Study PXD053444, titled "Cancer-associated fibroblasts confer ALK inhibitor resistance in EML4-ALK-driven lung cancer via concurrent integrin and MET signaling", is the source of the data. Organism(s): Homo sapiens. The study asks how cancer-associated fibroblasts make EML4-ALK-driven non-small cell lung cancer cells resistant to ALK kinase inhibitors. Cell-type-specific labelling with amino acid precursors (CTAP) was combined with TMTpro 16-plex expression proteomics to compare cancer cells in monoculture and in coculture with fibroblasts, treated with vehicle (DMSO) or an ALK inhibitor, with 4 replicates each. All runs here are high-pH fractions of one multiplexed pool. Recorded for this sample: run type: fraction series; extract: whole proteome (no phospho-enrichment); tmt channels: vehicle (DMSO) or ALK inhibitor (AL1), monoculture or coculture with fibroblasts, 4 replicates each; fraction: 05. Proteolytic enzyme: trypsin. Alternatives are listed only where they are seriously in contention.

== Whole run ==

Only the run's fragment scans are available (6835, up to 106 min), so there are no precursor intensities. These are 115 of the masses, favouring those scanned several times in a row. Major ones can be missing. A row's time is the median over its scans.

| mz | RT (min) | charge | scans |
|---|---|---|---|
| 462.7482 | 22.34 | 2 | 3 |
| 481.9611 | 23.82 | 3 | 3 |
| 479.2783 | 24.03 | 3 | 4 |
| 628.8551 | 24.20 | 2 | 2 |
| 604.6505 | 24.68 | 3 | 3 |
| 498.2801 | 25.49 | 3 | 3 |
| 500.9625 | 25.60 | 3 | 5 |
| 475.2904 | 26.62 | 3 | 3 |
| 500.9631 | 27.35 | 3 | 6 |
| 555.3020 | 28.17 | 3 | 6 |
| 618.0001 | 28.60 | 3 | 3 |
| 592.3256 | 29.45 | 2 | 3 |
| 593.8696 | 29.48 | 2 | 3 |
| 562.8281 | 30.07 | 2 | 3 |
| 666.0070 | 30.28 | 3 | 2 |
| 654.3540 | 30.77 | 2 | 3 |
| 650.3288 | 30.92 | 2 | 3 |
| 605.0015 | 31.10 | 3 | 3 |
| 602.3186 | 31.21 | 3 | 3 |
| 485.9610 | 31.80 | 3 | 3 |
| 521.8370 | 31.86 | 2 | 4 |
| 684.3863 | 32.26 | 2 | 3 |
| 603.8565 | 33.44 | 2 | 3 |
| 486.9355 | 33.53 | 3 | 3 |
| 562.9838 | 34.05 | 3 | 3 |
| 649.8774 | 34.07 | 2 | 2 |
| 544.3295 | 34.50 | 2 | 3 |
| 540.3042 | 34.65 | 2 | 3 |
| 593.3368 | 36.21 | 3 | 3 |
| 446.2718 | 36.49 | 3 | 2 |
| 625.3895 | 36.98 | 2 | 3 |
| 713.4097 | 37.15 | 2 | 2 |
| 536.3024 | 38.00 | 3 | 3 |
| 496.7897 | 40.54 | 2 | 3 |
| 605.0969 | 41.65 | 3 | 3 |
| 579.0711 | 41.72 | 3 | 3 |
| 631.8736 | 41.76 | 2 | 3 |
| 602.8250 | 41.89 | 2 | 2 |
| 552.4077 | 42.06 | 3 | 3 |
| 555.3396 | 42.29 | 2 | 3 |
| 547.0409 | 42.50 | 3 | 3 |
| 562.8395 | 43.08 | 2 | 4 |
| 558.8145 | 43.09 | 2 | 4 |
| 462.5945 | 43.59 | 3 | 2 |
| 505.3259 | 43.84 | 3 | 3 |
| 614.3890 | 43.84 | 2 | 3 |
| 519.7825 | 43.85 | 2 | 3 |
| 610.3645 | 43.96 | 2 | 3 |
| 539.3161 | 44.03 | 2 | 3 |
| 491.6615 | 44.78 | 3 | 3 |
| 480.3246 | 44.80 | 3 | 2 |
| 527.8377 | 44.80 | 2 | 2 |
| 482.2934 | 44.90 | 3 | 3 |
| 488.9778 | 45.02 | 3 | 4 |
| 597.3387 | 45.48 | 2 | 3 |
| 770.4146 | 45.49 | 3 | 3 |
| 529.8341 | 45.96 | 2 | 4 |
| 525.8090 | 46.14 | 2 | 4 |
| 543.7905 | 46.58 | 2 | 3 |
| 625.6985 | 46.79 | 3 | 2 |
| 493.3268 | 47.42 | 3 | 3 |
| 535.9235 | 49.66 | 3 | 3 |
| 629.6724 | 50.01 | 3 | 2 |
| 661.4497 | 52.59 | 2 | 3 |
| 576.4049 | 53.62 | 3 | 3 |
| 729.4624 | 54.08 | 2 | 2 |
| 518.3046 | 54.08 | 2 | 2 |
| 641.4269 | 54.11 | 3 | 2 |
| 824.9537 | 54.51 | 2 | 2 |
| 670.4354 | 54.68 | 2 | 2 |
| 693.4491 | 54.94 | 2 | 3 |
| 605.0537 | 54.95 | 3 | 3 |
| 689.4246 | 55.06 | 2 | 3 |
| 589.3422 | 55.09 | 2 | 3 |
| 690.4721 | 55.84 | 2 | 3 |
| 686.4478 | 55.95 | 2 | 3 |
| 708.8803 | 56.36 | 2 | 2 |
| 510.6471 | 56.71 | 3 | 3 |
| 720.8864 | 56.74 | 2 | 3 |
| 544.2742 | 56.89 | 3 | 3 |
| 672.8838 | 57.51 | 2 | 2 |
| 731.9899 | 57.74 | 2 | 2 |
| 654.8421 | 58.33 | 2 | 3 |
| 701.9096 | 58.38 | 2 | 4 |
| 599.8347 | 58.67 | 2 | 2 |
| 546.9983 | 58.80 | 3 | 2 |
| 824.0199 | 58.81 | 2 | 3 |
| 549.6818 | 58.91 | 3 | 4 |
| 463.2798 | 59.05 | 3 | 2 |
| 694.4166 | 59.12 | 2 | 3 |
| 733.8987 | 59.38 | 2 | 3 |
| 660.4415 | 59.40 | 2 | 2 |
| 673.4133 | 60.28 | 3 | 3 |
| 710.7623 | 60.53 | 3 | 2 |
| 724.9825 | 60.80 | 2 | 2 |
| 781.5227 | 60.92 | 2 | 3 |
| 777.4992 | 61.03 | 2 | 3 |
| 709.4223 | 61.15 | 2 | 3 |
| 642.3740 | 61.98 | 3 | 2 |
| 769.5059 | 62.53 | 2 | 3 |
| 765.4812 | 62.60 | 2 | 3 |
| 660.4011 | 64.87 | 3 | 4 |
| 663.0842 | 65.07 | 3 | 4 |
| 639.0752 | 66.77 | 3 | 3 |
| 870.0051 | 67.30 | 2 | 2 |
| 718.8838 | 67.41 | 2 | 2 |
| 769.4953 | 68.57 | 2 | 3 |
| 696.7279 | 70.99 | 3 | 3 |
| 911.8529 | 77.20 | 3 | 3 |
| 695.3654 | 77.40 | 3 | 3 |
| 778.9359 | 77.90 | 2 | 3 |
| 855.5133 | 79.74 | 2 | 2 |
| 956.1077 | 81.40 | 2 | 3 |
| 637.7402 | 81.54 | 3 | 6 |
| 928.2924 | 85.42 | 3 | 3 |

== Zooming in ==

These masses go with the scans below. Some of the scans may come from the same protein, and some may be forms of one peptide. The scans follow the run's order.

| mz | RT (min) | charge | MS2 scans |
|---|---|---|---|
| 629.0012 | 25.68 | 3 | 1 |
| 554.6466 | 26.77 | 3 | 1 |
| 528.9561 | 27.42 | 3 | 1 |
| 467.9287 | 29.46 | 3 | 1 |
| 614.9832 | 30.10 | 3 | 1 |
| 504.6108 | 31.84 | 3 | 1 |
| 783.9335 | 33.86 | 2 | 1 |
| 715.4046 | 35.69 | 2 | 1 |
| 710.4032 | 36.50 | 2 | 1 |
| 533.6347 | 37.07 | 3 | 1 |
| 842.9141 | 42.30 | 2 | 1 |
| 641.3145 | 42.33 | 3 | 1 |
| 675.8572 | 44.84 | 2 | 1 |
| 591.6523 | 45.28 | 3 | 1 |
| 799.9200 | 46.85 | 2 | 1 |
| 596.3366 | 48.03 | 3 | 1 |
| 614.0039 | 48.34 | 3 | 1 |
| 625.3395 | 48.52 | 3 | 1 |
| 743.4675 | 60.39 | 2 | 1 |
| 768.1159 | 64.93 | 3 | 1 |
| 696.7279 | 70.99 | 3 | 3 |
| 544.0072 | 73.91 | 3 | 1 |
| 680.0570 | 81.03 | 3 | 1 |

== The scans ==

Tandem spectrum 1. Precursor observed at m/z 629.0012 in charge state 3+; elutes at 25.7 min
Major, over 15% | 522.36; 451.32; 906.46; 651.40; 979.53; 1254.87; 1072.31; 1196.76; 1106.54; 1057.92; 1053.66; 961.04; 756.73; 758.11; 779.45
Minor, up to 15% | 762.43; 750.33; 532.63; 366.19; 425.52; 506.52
Candidates:
#1 (tmtpro)-RNSEDEAQEAK(tmtpro) | 99%
Explained peaks:
y2: 522.36
y1: 451.32
b5: 906.46
y3: 651.40
y6: 979.53
b7: 1106.54
y4: 779.45
y4-NH3: 762.43

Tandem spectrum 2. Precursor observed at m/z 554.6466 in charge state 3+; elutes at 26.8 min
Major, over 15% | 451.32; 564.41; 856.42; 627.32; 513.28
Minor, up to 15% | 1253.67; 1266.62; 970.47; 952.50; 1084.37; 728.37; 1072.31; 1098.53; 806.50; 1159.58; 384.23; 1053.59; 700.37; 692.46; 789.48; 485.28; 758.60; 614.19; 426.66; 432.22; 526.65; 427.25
Candidates:
#1 RNLENTQNQIK(tmtpro) | 99%
Explained peaks:
y1: 451.32
y2: 564.41
b7: 856.42
b5: 627.32
b4: 513.28
b8: 970.47
b6: 728.37
b9: 1098.53
y4: 806.50
b3: 384.23
a6: 700.37
y3: 692.46
y4-NH3: 789.48
a4: 485.28

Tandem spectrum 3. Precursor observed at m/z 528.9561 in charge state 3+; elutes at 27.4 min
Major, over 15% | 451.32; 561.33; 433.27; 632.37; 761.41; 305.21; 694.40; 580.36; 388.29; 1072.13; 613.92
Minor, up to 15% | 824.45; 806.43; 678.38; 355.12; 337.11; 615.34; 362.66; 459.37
Candidates:
#1 (tmtpro)-QQAEENEK(tmtpro) selected as M+1 | 99%
Explained peaks:
y1: 451.32
b2: 561.33
b1: 433.27
b3: 632.37
b4: 761.41
intact tag: 305.21
y3: 694.40
y2: 580.36
y4-NH3: 806.43
b3-NH3: 615.34

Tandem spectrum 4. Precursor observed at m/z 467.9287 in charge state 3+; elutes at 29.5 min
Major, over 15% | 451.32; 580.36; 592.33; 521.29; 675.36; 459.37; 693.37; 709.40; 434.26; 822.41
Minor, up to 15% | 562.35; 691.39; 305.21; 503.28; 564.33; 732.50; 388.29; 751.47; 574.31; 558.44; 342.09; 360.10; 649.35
Candidates:
#1 (tmtpro)-ESATEEK(tmtpro) | 99%
Explained peaks:
y1: 451.32
y2: 580.36
b3: 592.33
b2: 521.29
b4-H2O: 675.36
b4: 693.37
y3: 709.40
b1: 434.26
b5: 822.41
y2-H2O: 562.35
y3-H2O: 691.39
intact tag: 305.21
b2-H2O: 503.28
a3: 564.33
b3-H2O: 574.31

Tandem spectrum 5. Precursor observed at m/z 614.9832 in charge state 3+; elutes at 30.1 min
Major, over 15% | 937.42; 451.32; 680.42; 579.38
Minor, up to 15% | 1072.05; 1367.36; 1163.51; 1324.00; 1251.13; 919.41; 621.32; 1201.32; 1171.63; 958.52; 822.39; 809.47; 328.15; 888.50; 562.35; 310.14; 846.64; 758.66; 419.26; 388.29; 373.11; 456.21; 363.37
Candidates:
#1 (tmtpro)-NSDGGSDPETQK(tmtpro) | 99%
Explained peaks:
b7: 937.42
y1: 451.32
y3: 680.42
y2: 579.38
b9: 1163.51
b7-H2O: 919.41
b3: 621.32
b6: 822.39
y4: 809.47
internal PET: 328.15
y5-H2O: 888.50
y2-NH3: 562.35
internal PET-H2O: 310.14
b1: 419.26
internal PETQ: 456.21

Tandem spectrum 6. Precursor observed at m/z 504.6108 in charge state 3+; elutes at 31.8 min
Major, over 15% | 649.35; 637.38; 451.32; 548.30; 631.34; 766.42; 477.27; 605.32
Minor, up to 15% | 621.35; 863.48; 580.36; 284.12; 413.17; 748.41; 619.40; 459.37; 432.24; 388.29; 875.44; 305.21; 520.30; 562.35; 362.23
Candidates:
#1 (tmtpro)-GDATPEGEK(tmtpro) | 99%
Explained peaks:
b4: 649.35
y3: 637.38
y1: 451.32
b3: 548.30
b4-H2O: 631.34
y4: 766.42
b2: 477.27
a4: 621.35
y5: 863.48
y2: 580.36
internal PEG: 284.12
internal PEGE: 413.17
y4-H2O: 748.41
y5 2+: 432.24
b6: 875.44
intact tag: 305.21
a3: 520.30
y2-H2O: 562.35
b1: 362.23

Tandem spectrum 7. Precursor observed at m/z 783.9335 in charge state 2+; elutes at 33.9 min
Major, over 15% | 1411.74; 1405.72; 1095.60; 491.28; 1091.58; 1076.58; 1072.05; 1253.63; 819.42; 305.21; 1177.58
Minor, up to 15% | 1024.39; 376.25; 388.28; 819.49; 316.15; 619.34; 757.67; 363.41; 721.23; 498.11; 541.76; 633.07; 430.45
Candidates:
#1 (tmtpro)-ADGAEAK(tmtpro)PAE | 99%
Explained peaks:
b2: 491.28
y8: 1076.58
b6: 819.42
intact tag: 305.21
b1: 376.25
y5: 819.49
y3: 316.15
b4: 619.34

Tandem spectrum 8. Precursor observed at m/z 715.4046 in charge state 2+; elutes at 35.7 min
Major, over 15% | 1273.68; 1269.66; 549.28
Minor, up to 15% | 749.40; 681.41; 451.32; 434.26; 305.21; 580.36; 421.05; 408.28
Candidates:
#1 (tmtpro)-EDTVTEK(tmtpro) | 98%
Explained peaks:
b2: 549.28
b4: 749.40
y3: 681.41
y1: 451.32
b1: 434.26
intact tag: 305.21
y2: 580.36

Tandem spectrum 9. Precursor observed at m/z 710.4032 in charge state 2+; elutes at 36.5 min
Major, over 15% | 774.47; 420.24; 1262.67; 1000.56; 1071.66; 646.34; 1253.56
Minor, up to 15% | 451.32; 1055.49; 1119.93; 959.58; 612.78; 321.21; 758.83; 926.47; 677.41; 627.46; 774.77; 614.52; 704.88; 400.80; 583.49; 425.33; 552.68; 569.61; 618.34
Candidates:
#1 (tmtpro)-DPEPPEK(tmtpro) | 90%
Explained peaks:
y4: 774.47
b1: 420.24
y6: 1000.56
b3: 646.34
y1: 451.32
y3: 677.41
a3: 618.34

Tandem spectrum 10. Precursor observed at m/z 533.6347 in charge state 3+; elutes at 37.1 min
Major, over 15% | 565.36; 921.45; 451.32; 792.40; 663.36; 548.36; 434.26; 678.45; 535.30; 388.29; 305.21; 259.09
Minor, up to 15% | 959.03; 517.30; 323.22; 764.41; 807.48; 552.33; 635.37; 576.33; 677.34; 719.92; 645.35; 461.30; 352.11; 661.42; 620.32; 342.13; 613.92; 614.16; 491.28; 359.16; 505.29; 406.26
Candidates:
#1 (tmtpro)-ETQEELNK(tmtpro) | 99%
Explained peaks:
y2: 565.36
b5: 921.45
y1: 451.32
b4: 792.40
b3: 663.36
b1: 434.26
y3: 678.45
b2: 535.30
intact tag: 305.21
internal EE: 259.09
b2-H2O: 517.30
a4: 764.41
y4: 807.48
a3: 635.37
b3-H2O: 645.35
y3-NH3: 661.42
internal TQE: 359.16
a1: 406.26

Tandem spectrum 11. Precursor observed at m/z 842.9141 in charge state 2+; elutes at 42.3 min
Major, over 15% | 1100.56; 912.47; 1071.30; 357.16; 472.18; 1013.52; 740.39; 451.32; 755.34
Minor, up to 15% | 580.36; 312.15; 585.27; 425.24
Candidates:
#1 C(cam)PVDLSTATC(cam)EK(tmtpro) | 99%
Explained peaks:
y7: 1100.56
y5: 912.47
b3: 357.16
b4: 472.18
y6: 1013.52
y3: 740.39
y1: 451.32
b7-H2O: 755.34
y2: 580.36
internal PVD: 312.15
b5: 585.27
internal PVDL: 425.24

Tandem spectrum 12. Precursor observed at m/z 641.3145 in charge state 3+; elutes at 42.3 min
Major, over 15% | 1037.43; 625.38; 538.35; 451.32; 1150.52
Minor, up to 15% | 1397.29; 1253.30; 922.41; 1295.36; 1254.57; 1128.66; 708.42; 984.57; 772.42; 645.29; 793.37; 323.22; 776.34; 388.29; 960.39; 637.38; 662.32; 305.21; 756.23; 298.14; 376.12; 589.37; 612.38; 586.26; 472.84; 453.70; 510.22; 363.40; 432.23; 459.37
Candidates:
#1 QFRTEMEDLM(ox)SSK(tmtpro) | 99%
Explained peaks:
b8: 1037.43
y3: 625.38
y2: 538.35
y1: 451.32
b9: 1150.52
b7: 922.41
y4-CH4SO: 708.42
y4: 772.42
b5-NH3: 645.29
b6: 793.37
b6-NH3: 776.34
b5: 662.32
intact tag: 305.21
internal MED: 376.12
b8-H2O 2+: 510.22
b3: 432.23

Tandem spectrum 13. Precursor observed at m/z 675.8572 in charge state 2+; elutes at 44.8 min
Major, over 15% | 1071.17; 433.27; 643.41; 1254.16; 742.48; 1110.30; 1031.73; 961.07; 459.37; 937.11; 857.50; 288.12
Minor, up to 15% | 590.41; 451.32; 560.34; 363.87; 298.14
Candidates:
#1 (tmtpro)-QPIVDTSAES | 90%
Explained peaks:
b1: 433.27
b3: 643.41
b4: 742.48
b5: 857.50
y3-H2O: 288.12

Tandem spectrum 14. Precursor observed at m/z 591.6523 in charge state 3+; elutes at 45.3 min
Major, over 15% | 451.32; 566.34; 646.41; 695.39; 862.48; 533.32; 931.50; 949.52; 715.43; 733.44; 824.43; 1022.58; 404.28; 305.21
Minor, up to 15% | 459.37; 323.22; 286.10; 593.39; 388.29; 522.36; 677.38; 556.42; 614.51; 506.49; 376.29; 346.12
Candidates:
#1 (tmtpro)-VELSESEEDK(tmtpro) | 99%
Explained peaks:
y1: 451.32
y2: 566.34
b3: 646.41
y3: 695.39
b5: 862.48
b2: 533.32
b6-H2O: 931.50
b6: 949.52
b4-H2O: 715.43
b4: 733.44
y4: 824.43
b1: 404.28
intact tag: 305.21
y3-H2O: 677.38
a1: 376.29
internal ESE: 346.12

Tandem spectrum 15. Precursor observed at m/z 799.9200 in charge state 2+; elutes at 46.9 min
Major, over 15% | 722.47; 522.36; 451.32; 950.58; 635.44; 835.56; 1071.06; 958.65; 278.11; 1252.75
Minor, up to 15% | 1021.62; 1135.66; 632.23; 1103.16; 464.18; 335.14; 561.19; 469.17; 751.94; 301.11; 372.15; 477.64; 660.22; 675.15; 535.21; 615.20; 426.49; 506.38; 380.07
Candidates:
#1 NYGENADLSLAK(tmtpro) | 99%
Explained peaks:
y4: 722.47
y2: 522.36
y1: 451.32
y6: 950.58
y3: 635.44
y5: 835.56
b2: 278.11
y7: 1021.62
y8: 1135.66
b6-NH3: 632.23
b4: 464.18
b3: 335.14
b5-NH3: 561.19
internal GEN: 301.11
internal GENA: 372.15

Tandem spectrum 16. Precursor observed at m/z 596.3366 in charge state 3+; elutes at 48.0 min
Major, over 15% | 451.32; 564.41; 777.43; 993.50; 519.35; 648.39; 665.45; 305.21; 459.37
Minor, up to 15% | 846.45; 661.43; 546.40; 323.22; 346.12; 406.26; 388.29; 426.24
Candidates:
#1 (tmtpro)-TIEESEETLK(tmtpro) | 99%
Explained peaks:
y1: 451.32
y2: 564.41
b4: 777.43
b6: 993.50
b2: 519.35
b3: 648.39
y3: 665.45
intact tag: 305.21
b5-H2O: 846.45
internal EES: 346.12
b1: 406.26

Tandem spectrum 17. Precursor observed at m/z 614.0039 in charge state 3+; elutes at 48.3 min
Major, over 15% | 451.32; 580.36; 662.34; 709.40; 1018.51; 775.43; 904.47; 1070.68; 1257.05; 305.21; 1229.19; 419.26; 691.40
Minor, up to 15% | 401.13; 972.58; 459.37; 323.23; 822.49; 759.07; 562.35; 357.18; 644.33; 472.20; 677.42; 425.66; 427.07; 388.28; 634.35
Candidates:
#1 (tmtpro)-NENLENLEEK(tmtpro) | 99%
Explained peaks:
y1: 451.32
y2: 580.36
b3: 662.34
y3: 709.40
b6: 1018.51
b4: 775.43
b5: 904.47
intact tag: 305.21
b1: 419.26
y3-H2O: 691.40
y4: 822.49
y2-H2O: 562.35
internal ENL: 357.18
b3-H2O: 644.33

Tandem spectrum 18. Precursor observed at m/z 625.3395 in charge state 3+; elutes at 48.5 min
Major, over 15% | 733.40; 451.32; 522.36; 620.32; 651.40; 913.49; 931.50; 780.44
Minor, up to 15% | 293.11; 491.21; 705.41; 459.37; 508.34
Candidates:
#1 (tmtpro)-GEELPTYEEAK(tmtpro) | 99%
Explained peaks:
b4: 733.40
y1: 451.32
y2: 522.36
b3: 620.32
y3: 651.40
b6-H2O: 913.49
b6: 931.50
y4: 780.44
internal YE: 293.11
internal PTYE: 491.21
a4: 705.41

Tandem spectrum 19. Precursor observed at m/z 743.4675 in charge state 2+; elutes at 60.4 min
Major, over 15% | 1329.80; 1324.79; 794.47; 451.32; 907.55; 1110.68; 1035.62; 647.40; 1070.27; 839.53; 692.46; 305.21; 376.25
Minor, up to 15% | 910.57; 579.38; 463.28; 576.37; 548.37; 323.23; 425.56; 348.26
Candidates:
#1 (tmtpro)-ASLAFLQK(tmtpro) | 99%
Explained peaks:
b5: 794.47
y1: 451.32
b6: 907.55
y7: 1110.68
b7: 1035.62
b4: 647.40
y4: 839.53
y3: 692.46
b1: 376.25
y5: 910.57
y2: 579.38
b2: 463.28
b3: 576.37
a3: 548.37
a1: 348.26

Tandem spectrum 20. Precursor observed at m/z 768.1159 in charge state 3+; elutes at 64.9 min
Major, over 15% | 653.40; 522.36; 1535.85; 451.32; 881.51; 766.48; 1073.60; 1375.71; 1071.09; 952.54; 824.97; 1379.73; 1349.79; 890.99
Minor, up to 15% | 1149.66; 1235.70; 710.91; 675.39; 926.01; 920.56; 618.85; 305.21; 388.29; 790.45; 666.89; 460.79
Candidates:
#1 (tmtpro)-FQRAITGASLADIMAK(tmtpro) selected as M+1 | 99%
Explained peaks:
y3: 653.40
y2: 522.36
b12: 1535.85
y1: 451.32
y5: 881.51
y4: 766.48
y6: 952.54
b13 2+: 824.97
b10: 1349.79
b8: 1149.66
b11 2+: 710.91
b10 2+: 675.39
b15 2+: 926.01
b5: 920.56
b9 2+: 618.85
intact tag: 305.21
b4-NH3: 790.45
b5 2+: 460.79

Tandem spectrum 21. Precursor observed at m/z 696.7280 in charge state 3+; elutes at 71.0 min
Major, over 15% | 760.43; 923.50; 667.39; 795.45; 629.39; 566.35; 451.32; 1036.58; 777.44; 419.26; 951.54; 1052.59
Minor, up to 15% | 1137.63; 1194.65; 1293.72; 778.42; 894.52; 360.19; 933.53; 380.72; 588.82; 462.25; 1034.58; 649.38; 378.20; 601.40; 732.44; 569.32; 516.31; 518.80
Candidates:
#1 (tmtpro)-NPLMYLTGVQTDK(tmtpro) | 99%
Explained peaks:
b4: 760.43
b5: 923.50
y3: 667.39
y4: 795.45
b3: 629.39
y2: 566.35
y1: 451.32
b6: 1036.58
y4-H2O: 777.44
b1: 419.26
y6: 951.54
y7: 1052.59
b7: 1137.63
b8: 1194.65
b9: 1293.72
y4-NH3: 778.42
y5: 894.52
internal YLT-H2O: 360.19
y6-H2O: 933.53
y7-H2O: 1034.58
y3-H2O: 649.38
internal YLT: 378.20
a3: 601.40
a4: 732.44
b2: 516.31

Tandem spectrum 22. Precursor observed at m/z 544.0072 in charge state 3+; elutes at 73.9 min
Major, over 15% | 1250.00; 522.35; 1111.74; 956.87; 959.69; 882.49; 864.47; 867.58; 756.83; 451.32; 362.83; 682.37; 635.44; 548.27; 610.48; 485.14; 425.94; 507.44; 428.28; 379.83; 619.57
Candidates:
#1 (tmtpro)-TEFLSLLAK(tmtpro) | 90%
Explained peaks:
y2: 522.35
b5: 882.49
b5-H2O: 864.47
y1: 451.32
b3: 682.37
y3: 635.44

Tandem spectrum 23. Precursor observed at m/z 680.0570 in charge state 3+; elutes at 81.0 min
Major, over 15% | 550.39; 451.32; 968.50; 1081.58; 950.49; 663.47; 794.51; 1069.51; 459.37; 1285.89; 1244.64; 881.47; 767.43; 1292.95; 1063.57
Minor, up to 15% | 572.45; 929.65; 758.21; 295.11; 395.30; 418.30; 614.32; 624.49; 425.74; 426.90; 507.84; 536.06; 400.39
Candidates:
#1 (tmtpro)-IDSFNSLYMLVK(tmtpro) | 99%
Explained peaks:
y2: 550.39
y1: 451.32
b6: 968.50
b7: 1081.58
b6-H2O: 950.49
y3: 663.47
y4: 794.51
b8: 1244.64
b5: 881.47
b4: 767.43
b7-H2O: 1063.57
internal YM: 295.11
b1: 418.30

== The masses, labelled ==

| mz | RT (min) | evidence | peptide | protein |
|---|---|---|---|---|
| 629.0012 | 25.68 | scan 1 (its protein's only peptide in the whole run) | (tmtpro)-RNSEDEAQEAK(tmtpro) | NBAS (rests on one peptide) |
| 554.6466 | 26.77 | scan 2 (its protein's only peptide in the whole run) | RNLENTQNQIK(tmtpro) | UACA (rests on one peptide) |
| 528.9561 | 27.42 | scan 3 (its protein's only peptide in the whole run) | (tmtpro)-QQAEENEK(tmtpro) selected as M+1 | RFTN1 (rests on one peptide) |
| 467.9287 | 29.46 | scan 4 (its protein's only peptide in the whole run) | (tmtpro)-ESATEEK(tmtpro) | DCTN2 (or a close relative) (rests on one peptide) |
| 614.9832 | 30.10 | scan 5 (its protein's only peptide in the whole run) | (tmtpro)-NSDGGSDPETQK(tmtpro) | WBP4 (rests on one peptide) |
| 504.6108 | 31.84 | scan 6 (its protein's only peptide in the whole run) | (tmtpro)-GDATPEGEK(tmtpro) | HYOU1 (rests on one peptide) |
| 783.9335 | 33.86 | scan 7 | (tmtpro)-ADGAEAK(tmtpro)PAE | MYH9 |
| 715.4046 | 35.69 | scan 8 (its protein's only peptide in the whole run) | (tmtpro)-EDTVTEK(tmtpro) | UEVLD (rests on one peptide) |
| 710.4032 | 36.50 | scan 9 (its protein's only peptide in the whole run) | (tmtpro)-DPEPPEK(tmtpro) | EXOSC10 (rests on one peptide) |
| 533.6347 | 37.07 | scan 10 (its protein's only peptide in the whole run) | (tmtpro)-ETQEELNK(tmtpro) | GOLGA5 (rests on one peptide) |
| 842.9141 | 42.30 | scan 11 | C(cam)PVDLSTATC(cam)EK(tmtpro) | ITGA2 |
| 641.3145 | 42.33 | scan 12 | QFRTEMEDLM(ox)SSK(tmtpro) | MYH9 |
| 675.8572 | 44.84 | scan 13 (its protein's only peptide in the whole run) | (tmtpro)-QPIVDTSAES | RICTOR (rests on one peptide) |
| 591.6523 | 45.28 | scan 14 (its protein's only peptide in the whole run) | (tmtpro)-VELSESEEDK(tmtpro) | SRRM1 (rests on one peptide) |
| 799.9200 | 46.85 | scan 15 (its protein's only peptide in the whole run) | NYGENADLSLAK(tmtpro) | MICAL2 (rests on one peptide) |
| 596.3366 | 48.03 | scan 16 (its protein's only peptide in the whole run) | (tmtpro)-TIEESEETLK(tmtpro) | SMC2 (rests on one peptide) |
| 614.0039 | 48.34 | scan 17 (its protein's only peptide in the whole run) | (tmtpro)-NENLENLEEK(tmtpro) | GINM1 (rests on one peptide) |
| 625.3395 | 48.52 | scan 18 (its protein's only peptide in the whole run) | (tmtpro)-GEELPTYEEAK(tmtpro) | AMOTL2 (rests on one peptide) |
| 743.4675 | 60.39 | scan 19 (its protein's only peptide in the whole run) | (tmtpro)-ASLAFLQK(tmtpro) | PLA2G7 (rests on one peptide) |
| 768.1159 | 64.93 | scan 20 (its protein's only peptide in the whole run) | (tmtpro)-FQRAITGASLADIMAK(tmtpro) selected as M+1 | RPL24 (rests on one peptide) |
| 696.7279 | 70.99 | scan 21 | (tmtpro)-NPLMYLTGVQTDK(tmtpro) | ITGA2 |
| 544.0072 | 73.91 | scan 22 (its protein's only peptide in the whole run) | (tmtpro)-TEFLSLLAK(tmtpro) | MYO1E (rests on one peptide) |
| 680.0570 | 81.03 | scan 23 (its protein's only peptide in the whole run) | (tmtpro)-IDSFNSLYMLVK(tmtpro) | EXOC1 (rests on one peptide) |

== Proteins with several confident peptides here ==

- Scans 7 and 12: 2 peptides of Myosin-9 (MYH9, P35579). These scans cover residues 1501-1513 and 1951-1960 of its 1960 residues.
- Scans 11 and 21: 2 peptides of Integrin alpha-2 (ITGA2, P17301). These scans cover residues 83-94 and 1001-1013 of its 1181 residues.